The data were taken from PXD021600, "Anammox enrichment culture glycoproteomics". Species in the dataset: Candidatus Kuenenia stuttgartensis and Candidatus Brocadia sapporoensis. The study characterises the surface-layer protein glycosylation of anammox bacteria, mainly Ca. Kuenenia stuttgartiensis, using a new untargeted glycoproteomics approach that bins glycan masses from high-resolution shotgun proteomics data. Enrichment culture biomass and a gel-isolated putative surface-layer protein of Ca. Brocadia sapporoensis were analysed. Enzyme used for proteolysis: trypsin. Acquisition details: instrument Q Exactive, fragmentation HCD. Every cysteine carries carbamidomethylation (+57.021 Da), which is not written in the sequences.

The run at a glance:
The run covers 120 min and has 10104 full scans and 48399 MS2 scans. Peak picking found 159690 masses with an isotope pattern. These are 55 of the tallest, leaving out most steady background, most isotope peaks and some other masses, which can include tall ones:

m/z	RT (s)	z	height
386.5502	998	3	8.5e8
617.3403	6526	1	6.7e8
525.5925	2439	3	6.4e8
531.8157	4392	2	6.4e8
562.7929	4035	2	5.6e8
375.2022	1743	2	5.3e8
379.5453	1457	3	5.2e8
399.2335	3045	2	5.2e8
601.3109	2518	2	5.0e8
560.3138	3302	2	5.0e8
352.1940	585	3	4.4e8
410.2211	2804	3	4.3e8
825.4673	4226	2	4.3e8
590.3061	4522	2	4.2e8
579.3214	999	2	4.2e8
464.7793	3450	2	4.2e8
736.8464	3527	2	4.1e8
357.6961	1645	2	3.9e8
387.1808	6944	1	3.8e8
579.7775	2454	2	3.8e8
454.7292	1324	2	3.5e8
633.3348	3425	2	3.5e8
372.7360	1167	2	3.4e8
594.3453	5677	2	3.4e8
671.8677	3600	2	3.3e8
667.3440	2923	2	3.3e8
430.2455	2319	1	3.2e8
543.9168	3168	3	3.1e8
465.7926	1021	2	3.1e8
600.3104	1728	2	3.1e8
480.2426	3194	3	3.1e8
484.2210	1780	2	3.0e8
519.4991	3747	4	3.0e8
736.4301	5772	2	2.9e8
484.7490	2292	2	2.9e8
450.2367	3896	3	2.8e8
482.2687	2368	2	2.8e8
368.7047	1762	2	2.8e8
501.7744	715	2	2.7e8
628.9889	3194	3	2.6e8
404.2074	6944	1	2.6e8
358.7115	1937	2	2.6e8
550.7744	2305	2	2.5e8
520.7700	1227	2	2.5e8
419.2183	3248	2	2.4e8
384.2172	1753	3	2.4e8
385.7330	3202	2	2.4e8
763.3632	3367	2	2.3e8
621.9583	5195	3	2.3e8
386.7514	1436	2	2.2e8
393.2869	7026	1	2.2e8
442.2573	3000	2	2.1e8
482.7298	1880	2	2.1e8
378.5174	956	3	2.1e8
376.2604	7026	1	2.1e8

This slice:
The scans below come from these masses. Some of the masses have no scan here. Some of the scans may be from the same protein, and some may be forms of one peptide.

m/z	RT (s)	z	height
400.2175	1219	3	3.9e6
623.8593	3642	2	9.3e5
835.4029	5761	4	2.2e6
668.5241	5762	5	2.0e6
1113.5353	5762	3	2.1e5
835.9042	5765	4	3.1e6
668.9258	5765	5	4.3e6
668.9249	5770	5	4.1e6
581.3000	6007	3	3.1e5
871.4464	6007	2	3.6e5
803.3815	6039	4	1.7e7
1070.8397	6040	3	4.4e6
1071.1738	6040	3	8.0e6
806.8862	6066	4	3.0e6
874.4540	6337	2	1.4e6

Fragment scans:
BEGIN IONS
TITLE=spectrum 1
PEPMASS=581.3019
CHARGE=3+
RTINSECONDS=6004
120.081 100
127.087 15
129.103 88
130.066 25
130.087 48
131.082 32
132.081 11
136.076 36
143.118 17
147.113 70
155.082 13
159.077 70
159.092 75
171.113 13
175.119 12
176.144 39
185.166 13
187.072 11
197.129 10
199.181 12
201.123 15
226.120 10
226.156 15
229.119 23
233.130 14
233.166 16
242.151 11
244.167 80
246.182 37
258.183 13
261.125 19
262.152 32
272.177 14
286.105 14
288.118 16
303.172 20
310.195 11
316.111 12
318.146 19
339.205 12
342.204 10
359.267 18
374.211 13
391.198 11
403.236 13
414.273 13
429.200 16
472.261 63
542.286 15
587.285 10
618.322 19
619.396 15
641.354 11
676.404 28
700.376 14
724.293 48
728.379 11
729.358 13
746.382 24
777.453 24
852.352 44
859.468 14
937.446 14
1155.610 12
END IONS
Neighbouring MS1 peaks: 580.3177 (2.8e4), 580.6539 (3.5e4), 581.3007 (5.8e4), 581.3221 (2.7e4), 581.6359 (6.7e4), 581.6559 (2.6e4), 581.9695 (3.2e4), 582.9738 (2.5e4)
Candidate sequences:
1. TGEWLDQLTGPYIVK plus a sodium ion in place of a proton (+21.982 Da), site not determined (fairly high, 90%)
Peak assignments: 147.11 (y1+); 246.18 (y2+); 359.27 (y3+); 310.20 (y5++); 676.40 (y6+); 777.45 (y7+); 1155.61 (y10+); 159.08 (b2+); 288.12 (b3+); 587.29 (b5+); 724.29 (b6+); 852.35 (b7+); 129.10 (y1-H2O+); 130.09 (y1-NH3+); 131.08 (a2+); 318.15 (int GPY); 374.21 (int PYI); 136.08 (imm Y); 159.09 (imm W)

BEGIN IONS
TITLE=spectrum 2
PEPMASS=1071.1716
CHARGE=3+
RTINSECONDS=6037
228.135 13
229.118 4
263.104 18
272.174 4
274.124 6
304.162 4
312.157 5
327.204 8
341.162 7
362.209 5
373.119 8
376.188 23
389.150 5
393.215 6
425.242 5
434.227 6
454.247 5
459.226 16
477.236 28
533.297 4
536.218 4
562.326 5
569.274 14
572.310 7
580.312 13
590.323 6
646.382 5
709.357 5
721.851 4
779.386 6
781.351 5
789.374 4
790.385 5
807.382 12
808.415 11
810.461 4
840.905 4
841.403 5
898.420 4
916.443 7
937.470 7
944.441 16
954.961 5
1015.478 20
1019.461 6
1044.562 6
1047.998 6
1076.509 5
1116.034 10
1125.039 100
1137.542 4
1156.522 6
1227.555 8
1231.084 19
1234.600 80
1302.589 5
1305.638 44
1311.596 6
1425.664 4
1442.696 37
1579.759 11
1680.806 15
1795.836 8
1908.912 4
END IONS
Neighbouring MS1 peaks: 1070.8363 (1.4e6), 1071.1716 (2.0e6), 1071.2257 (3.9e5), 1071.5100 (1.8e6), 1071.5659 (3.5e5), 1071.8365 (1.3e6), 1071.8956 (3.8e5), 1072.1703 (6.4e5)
Candidate sequences:
1. TIFDLCPDPGWLDTHHAPAEEVEYIER with an M+1 precursor (high, 99%)
Peak assignments: 304.16 (y2+); 580.31 (y4+); 709.36 (y5+); 808.42 (y6+); 937.47 (y7+); 1137.54 (y9+); 569.27 (y9++); 1234.60 (y10+); 1305.64 (y11+); 1442.70 (y12+); 721.85 (y12++); 1579.76 (y13+); 790.39 (y13++); 1680.81 (y14+); 840.91 (y14++); 1795.84 (y15+); 898.42 (y15++); 1908.91 (y16+); 954.96 (y16++); 1048.00 (y17++); 1076.51 (y18++); 1125.04 (y19++); 1231.08 (y21++); 362.21 (b3+); 477.24 (b4+); 590.32 (b5+); 1302.59 (b11+); 1425.66 (y12-NH3+); 1116.03 (y19-H2O++); 459.23 (b4-H2O+); 572.31 (b5-H2O+); 944.44 (b16-H2O++); 562.33 (a5+); 229.12 (int DL); 263.10 (int FD); 274.12 (int LC); 341.16 (int PGW); 373.12 (int CPD); 376.19 (int IFD); 389.15 (int DLC); 454.25 (int PGWL); 536.22 (int FDLC); 841.40 (y14++ isotope)

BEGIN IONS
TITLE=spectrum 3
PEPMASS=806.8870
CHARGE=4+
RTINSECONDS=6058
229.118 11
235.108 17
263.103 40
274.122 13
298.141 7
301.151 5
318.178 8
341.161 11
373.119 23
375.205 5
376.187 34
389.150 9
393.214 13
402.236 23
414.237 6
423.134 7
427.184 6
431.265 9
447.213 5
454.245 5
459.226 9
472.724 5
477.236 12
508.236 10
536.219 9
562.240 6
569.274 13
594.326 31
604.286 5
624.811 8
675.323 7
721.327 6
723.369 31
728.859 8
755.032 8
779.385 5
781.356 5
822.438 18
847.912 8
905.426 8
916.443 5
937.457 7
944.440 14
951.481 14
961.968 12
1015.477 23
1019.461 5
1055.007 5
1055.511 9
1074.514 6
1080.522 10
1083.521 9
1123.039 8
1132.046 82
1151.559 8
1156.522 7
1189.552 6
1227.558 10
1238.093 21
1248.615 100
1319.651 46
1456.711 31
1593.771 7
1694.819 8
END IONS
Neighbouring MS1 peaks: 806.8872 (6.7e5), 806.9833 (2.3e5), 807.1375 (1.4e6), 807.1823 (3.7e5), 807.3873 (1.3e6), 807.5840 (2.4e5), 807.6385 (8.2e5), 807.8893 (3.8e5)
Candidate sequences:
1. TIFDLCPDPGWLDTHHAPAEEVEYIE(+14.02)R (medium, 70%)
2. TIFDLCPDPGWLDTHHAPAEEVEYIER(+14.02) (very low, 20%)
Peak assignments under the best match: 318.18 (y2+); 431.27 (y3+); 594.33 (y4+); 723.37 (y5+); 822.44 (y6+); 951.48 (y7+); 1080.52 (y8+); 1151.56 (y9+); 1248.62 (y10+); 624.81 (y10++); 1319.65 (y11+); 1456.71 (y12+); 728.86 (y12++); 1593.77 (y13+); 1694.82 (y14+); 847.91 (y14++); 905.43 (y15++); 961.97 (y16++); 1055.01 (y17++); 1083.52 (y18++); 1132.05 (y19++); 755.03 (y19+++); 1189.55 (y20++); 1238.09 (y21++); 477.24 (b4+); 301.15 (y2-NH3+); 414.24 (y3-NH3+); 1074.51 (y18-H2O++); 1123.04 (y19-H2O++); 459.23 (b4-H2O+); 944.44 (b16-H2O++); 229.12 (int DL); 235.11 (int FD-CO); 263.10 (int FD); 274.12 (int LC); 298.14 (int PAE); 341.16 (int PGW); 373.12 (int CPD); 376.19 (int IFD); 389.15 (int DLC); 427.18 (int PAEE); 447.21 (int THHA); 454.25 (int PGWL); 536.22 (int FDLC); 569.27 (int PGWLD); 1055.51 (y17++ isotope)

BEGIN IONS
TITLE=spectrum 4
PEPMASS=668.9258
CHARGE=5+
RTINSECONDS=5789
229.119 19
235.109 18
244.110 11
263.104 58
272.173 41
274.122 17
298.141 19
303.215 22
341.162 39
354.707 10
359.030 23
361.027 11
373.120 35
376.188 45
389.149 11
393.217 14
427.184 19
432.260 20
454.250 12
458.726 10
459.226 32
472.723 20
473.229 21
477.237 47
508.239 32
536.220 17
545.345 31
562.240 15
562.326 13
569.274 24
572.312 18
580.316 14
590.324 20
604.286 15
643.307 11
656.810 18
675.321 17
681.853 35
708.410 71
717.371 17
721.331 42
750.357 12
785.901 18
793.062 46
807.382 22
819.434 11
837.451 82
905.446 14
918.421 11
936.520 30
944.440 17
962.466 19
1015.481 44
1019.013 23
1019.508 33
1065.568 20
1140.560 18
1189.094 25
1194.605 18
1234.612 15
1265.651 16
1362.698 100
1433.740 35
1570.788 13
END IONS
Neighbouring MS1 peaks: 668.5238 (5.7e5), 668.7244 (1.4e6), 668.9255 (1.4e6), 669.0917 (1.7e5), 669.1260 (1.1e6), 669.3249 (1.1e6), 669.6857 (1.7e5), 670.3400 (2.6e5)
Candidate sequences:
1. TIFDLCPDPGWLDTHHAPAEEVEYIERK with an M+2 precursor (high, 99%)
Peak assignments: 303.22 (y2+); 432.26 (y3+); 545.35 (y4+); 708.41 (y5+); 354.71 (y5++); 837.45 (y6+); 936.52 (y7+); 1065.57 (y8+); 1194.61 (y9+); 1265.65 (y10+); 1362.70 (y11+); 681.85 (y11++); 1433.74 (y12+); 717.37 (y12++); 1570.79 (y13+); 785.90 (y13++); 962.47 (y16++); 1019.01 (y17++); 1140.56 (y19++); 1189.09 (y20++); 793.06 (y20+++); 477.24 (b4+); 590.32 (b5+); 750.36 (b6+); 819.43 (y6-H2O+); 459.23 (b4-H2O+); 572.31 (b5-H2O+); 944.44 (b16-H2O++); 562.33 (a5+); 229.12 (int DL); 235.11 (int FD-CO); 244.11 (int GW); 263.10 (int FD); 274.12 (int LC); 298.14 (int PAE); 341.16 (int PGW); 373.12 (int CPD); 376.19 (int IFD); 389.15 (int DLC); 427.18 (int PAEE); 454.25 (int PGWL); 536.22 (int FDLC); 569.27 (int PGWLD); 1019.51 (y17++ isotope)

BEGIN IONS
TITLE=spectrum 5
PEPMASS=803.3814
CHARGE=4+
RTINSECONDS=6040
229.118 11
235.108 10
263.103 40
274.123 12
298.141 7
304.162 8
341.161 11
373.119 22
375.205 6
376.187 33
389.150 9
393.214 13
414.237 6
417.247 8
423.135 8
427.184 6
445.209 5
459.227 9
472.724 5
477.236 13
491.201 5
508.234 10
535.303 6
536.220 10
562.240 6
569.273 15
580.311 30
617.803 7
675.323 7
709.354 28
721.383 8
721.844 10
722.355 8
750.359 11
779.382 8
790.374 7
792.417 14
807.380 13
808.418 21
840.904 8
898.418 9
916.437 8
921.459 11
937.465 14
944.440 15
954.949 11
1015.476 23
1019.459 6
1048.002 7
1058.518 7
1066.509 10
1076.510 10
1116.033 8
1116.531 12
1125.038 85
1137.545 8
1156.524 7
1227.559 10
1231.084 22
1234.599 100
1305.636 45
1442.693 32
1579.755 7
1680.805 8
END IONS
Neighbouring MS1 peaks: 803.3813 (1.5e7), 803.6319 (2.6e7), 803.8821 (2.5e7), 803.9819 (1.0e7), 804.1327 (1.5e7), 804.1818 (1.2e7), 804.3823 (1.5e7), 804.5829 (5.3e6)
Candidate sequences:
1. TIFDLCPDPGWLDTHHAPAEEVEYIER (high, 99%)
Peak assignments: 304.16 (y2+); 417.25 (y3+); 580.31 (y4+); 709.35 (y5+); 808.42 (y6+); 937.47 (y7+); 1066.51 (y8+); 1137.55 (y9+); 569.27 (y9++); 1234.60 (y10+); 617.80 (y10++); 1305.64 (y11+); 1442.69 (y12+); 721.84 (y12++); 1579.76 (y13+); 790.37 (y13++); 1680.81 (y14+); 840.90 (y14++); 898.42 (y15++); 1048.00 (y17++); 1076.51 (y18++); 1125.04 (y19++); 1231.08 (y21++); 477.24 (b4+); 1116.03 (y19-H2O++); 1116.53 (y19-NH3++); 459.23 (b4-H2O+); 229.12 (int DL); 235.11 (int FD-CO); 263.10 (int FD); 274.12 (int LC); 298.14 (int PAE); 341.16 (int PGW); 373.12 (int CPD); 376.19 (int IFD); 389.15 (int DLC); 427.18 (int PAEE); 491.20 (int DTHH); 536.22 (int FDLC)

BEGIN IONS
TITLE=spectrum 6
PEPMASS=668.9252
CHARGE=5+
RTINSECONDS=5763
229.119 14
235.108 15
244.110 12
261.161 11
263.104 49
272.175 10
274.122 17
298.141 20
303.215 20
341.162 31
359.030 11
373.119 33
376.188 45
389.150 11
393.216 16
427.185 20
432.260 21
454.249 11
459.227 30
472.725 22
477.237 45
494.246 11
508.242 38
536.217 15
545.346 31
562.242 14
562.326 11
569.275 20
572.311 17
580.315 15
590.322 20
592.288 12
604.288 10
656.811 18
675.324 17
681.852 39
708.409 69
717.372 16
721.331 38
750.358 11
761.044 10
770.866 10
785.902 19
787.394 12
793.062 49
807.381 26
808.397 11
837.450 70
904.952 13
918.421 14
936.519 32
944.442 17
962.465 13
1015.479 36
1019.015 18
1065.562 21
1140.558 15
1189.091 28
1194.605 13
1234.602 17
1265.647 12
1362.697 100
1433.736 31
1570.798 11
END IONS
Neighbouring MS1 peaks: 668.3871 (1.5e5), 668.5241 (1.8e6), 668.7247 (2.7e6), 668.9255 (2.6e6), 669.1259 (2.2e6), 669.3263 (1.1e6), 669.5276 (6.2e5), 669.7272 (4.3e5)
Candidate sequences:
1. TIFDLCPDPGWLDTHHAPAEEVEYIERK with an M+2 precursor (high, 99%)
Peak assignments: 303.22 (y2+); 432.26 (y3+); 545.35 (y4+); 708.41 (y5+); 837.45 (y6+); 936.52 (y7+); 1065.56 (y8+); 1194.61 (y9+); 1265.65 (y10+); 1362.70 (y11+); 681.85 (y11++); 1433.74 (y12+); 717.37 (y12++); 1570.80 (y13+); 785.90 (y13++); 904.95 (y15++); 962.47 (y16++); 1019.02 (y17++); 1140.56 (y19++); 1189.09 (y20++); 793.06 (y20+++); 477.24 (b4+); 590.32 (b5+); 750.36 (b6+); 459.23 (b4-H2O+); 572.31 (b5-H2O+); 944.44 (b16-H2O++); 562.33 (a5+); 229.12 (int DL); 235.11 (int FD-CO); 244.11 (int GW); 261.16 (int IF); 263.10 (int FD); 274.12 (int LC); 298.14 (int PAE); 341.16 (int PGW); 373.12 (int CPD); 376.19 (int IFD); 389.15 (int DLC); 427.19 (int PAEE); 454.25 (int PGWL); 536.22 (int FDLC); 569.28 (int PGWLD)

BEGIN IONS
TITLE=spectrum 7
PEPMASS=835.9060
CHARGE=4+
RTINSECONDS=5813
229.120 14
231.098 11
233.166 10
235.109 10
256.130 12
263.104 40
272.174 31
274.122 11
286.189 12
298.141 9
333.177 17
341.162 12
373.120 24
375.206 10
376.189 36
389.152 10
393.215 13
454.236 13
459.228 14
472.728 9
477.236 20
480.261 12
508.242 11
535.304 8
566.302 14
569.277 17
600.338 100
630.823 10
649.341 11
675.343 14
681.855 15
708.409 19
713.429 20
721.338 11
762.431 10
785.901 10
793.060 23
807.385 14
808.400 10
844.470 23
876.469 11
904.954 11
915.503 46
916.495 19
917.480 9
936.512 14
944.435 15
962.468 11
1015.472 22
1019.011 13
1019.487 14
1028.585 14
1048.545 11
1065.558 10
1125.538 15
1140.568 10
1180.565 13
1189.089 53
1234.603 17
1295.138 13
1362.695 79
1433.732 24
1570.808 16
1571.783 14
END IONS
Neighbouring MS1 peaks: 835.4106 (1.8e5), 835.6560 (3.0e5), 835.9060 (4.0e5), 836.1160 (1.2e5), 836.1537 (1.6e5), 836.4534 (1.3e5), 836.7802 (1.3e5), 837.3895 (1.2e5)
Candidate sequences:
1. TIFDLCPDPGWLDTHHAPAEEVEYIERK with an M+2 precursor (fairly high, 90%)
Peak assignments: 708.41 (y5+); 936.51 (y7+); 1065.56 (y8+); 1362.70 (y11+); 681.86 (y11++); 1433.73 (y12+); 1570.81 (y13+); 785.90 (y13++); 904.95 (y15++); 962.47 (y16++); 1019.01 (y17++); 1140.57 (y19++); 1189.09 (y20++); 793.06 (y20+++); 1295.14 (y22++); 477.24 (b4+); 286.19 (y2-NH3+); 1048.55 (y8-NH3+); 1180.57 (y20-NH3++); 459.23 (b4-H2O+); 944.44 (b8-H2O+); 298.14 (int PAE); 341.16 (int PGW); 373.12 (int CPD); 376.19 (int IFD); 389.15 (int DLC); 569.28 (int PGWLD)

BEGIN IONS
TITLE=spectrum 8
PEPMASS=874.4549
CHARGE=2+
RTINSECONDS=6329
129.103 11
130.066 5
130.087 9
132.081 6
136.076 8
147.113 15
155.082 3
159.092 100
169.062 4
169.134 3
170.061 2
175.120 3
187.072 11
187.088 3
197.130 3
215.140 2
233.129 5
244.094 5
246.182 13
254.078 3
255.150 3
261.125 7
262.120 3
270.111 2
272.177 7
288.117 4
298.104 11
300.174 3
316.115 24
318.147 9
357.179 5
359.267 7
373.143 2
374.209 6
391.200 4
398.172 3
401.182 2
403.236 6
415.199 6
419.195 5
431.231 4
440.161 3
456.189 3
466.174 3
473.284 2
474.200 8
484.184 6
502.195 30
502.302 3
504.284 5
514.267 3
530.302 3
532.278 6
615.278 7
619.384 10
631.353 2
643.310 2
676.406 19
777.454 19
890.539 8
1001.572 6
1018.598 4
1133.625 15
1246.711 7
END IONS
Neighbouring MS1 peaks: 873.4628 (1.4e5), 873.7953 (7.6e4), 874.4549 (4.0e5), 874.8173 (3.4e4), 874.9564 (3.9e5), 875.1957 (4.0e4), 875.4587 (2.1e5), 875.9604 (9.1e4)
Against scan 1, the neutral mass is about 6.01 Da heavier. The peaks in common include scan 1's y1+, y2+, y3+, y6+ and y7+.
Candidate sequences:
1. (+27.99)-TGEWLDQLTGPYIVK (medium, 70%)
2. T(+27.99)GEWLDQLTGPYIVK (very low, 15%)
Peak assignments under the best match: 147.11 (y1+); 246.18 (y2+); 359.27 (y3+); 619.38 (y5+); 676.41 (y6+); 777.45 (y7+); 890.54 (y8+); 1018.60 (y9+); 1133.63 (y10+); 1246.71 (y11+); 187.07 (b2+); 316.12 (b3+); 502.20 (b4+); 615.28 (b5+); 129.10 (y1-H2O+); 130.09 (y1-NH3+); 1001.57 (y9-NH3+); 169.06 (b2-H2O+); 298.10 (b3-H2O+); 484.18 (b4-H2O+); 288.12 (a3+); 474.20 (a4+); 155.08 (int GP); 197.13 (int LT-H2O); 215.14 (int LT); 233.13 (int PY-CO); 244.09 (int DQ); 261.13 (int PY); 272.18 (int WL-CO); 300.17 (int WL); 318.15 (int GPY); 357.18 (int LDQ); 374.21 (int PYI); 415.20 (int WLD); 419.20 (int TGPY); 431.23 (int GPYI); 136.08 (imm Y); 159.09 (imm W)

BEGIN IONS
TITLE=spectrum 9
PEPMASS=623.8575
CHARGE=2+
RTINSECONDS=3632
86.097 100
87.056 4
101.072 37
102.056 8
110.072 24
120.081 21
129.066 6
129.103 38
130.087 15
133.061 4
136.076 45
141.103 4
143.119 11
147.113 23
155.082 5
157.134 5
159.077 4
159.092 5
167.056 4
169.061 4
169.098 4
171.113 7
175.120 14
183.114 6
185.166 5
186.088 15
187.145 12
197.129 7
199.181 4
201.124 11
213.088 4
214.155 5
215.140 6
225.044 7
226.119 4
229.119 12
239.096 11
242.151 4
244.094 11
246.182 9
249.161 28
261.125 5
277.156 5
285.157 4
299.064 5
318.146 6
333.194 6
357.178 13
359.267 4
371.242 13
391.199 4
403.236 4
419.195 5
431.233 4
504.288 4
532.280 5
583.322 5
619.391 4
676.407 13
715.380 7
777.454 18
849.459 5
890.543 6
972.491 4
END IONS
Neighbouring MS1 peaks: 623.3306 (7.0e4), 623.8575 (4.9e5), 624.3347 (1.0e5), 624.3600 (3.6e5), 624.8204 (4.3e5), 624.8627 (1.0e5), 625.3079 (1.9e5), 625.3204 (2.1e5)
Compared with scan 1, the neutral mass is about 495.18 Da lighter. Recurring here: scan 1's y1+, y2+, y3+, y6+ and y7+. Shifted by that mass: scan 1's b7+ to 357.18 (b3+ here).
Candidate sequences:
1. LDQLTGPYIVK (high, 99%)
Peak assignments: 147.11 (y1+); 246.18 (y2+); 359.27 (y3+); 676.41 (y6+); 777.45 (y7+); 890.54 (y8+); 229.12 (b2+); 357.18 (b3+); 129.10 (y1-H2O+); 130.09 (y1-NH3+); 201.12 (a2+); 318.15 (int GPY); 419.20 (int TGPY); 431.23 (int GPYI); 86.10 (imm L/I); 101.07 (imm Q); 136.08 (imm Y)

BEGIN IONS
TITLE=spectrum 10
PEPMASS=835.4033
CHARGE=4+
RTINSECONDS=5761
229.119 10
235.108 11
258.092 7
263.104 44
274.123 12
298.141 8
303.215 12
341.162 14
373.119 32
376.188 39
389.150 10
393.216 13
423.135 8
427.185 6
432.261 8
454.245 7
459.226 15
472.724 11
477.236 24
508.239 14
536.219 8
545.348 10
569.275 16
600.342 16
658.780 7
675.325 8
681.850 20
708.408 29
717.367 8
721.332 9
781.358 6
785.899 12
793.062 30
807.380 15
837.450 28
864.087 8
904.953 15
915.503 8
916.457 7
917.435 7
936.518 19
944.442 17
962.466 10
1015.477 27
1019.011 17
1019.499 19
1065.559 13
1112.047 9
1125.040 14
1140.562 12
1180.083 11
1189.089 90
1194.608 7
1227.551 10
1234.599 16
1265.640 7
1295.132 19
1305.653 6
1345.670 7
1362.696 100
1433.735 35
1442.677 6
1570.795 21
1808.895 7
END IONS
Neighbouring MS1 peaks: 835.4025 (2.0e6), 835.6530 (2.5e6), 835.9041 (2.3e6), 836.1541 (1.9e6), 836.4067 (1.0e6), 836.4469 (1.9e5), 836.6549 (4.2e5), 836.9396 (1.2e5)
Relative to scan 5, the neutral mass is about 128.09 Da heavier. Recurring here: that scan's b4+. Moved by the same mass: scan 5's y2+ to 432.26 (y3+ here), y3+ to 545.35 (y4+ here), y4+ to 708.41 (y5+ here), y5+ to 837.45 (y6+ here), y6+ to 936.52 (y7+ here).
Candidate sequences:
1. TIFDLCPDPGWLDTHHAPAEEVEYIERK (high, 99%)
Peak assignments: 303.22 (y2+); 432.26 (y3+); 545.35 (y4+); 708.41 (y5+); 837.45 (y6+); 936.52 (y7+); 1065.56 (y8+); 1194.61 (y9+); 1265.64 (y10+); 1362.70 (y11+); 681.85 (y11++); 1433.74 (y12+); 717.37 (y12++); 1570.80 (y13+); 785.90 (y13++); 1808.90 (y15+); 904.95 (y15++); 962.47 (y16++); 1019.01 (y17++); 1112.05 (y18++); 1140.56 (y19++); 1189.09 (y20++); 793.06 (y20+++); 1295.13 (y22++); 477.24 (b4+); 1345.67 (y11-NH3+); 1180.08 (y20-H2O++); 459.23 (b4-H2O+); 944.44 (b16-H2O++); 229.12 (int DL); 235.11 (int FD-CO); 258.09 (int CP); 263.10 (int FD); 274.12 (int LC); 298.14 (int PAE); 341.16 (int PGW); 373.12 (int CPD); 376.19 (int IFD); 389.15 (int DLC); 427.19 (int PAEE); 454.25 (int PGWL); 536.22 (int FDLC); 569.28 (int PGWLD)

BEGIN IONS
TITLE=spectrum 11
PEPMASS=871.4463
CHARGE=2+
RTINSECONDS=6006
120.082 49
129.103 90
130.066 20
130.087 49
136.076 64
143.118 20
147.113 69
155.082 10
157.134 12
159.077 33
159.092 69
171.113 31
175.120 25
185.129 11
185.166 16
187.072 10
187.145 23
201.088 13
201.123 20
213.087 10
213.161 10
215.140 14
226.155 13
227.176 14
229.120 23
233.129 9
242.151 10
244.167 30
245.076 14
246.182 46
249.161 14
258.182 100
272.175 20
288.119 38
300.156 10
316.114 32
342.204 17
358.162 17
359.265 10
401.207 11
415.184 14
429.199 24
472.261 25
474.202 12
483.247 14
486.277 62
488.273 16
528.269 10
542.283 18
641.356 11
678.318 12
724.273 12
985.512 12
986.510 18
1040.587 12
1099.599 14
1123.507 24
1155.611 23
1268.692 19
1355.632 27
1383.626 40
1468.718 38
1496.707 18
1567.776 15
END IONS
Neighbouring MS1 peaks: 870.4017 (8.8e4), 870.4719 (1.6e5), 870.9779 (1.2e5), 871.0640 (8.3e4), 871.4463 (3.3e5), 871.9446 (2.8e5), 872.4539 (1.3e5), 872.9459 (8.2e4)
Same neutral mass as scan 1, at another charge and at about the same time. Shared peaks include scan 1's b2+, b3+, y1+, y2+, y3+ and y10+.
Candidate sequences:
1. TGEWLDQLTGPYIVK with a sodium ion in place of a proton (+21.982 Da) (unlocalised) (fairly high, 90%)
Peak assignments: 147.11 (y1+); 246.18 (y2+); 359.27 (y3+); 1155.61 (y10+); 1268.69 (y11+); 159.08 (b2+); 288.12 (b3+); 474.20 (b4+); 1123.51 (b10+); 1383.63 (b12+); 1496.71 (b13+); 129.10 (y1-H2O+); 130.09 (y1-NH3+); 1355.63 (a12+); 1468.72 (a13+); 136.08 (imm Y); 159.09 (imm W)

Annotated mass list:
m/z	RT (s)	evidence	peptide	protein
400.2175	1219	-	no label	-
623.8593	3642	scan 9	LDQLTGPYIVK	kustc0694
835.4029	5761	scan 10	TIFDLCPDPGWLDTHHAPAEEVEYIERK	kustc0694
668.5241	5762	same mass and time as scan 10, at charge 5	TIFDLCPDPGWLDTHHAPAEEVEYIERK	kustc0694
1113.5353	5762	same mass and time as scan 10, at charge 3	TIFDLCPDPGWLDTHHAPAEEVEYIERK	kustc0694
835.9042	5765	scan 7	TIFDLCPDPGWLDTHHAPAEEVEYIERK with an M+2 precursor	kustc0694
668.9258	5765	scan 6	TIFDLCPDPGWLDTHHAPAEEVEYIERK with an M+2 precursor	kustc0694
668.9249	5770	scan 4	TIFDLCPDPGWLDTHHAPAEEVEYIERK with an M+2 precursor	kustc0694
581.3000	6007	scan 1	TGEWLDQLTGPYIVK with a sodium ion in place of a proton (+21.982 Da) (unlocalised)	kustc0694
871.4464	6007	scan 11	TGEWLDQLTGPYIVK, carrying a sodium ion in place of a proton (+21.982 Da) at an undetermined site	kustc0694
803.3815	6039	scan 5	TIFDLCPDPGWLDTHHAPAEEVEYIER	kustc0694
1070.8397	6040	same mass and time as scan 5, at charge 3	TIFDLCPDPGWLDTHHAPAEEVEYIER	kustc0694
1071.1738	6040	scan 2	TIFDLCPDPGWLDTHHAPAEEVEYIER with an M+1 precursor	kustc0694
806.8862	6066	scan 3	TIFDLCPDPGWLDTHHAPAEEVEYIE(+14.02)R (site uncertain)	kustc0694
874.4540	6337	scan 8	(+27.99)-TGEWLDQLTGPYIVK (site uncertain)	kustc0694

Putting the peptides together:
- Scans 1, 2, 3, 4, 5, 6, 7, 8, 9, 10 and 11: 4 peptides of Hydrazine dehydrogenase (kustc0694, Q1PW30, Kuenenia stuttgartiensis). These scans cover residues 505-519 and 525-552 of its 582 residues.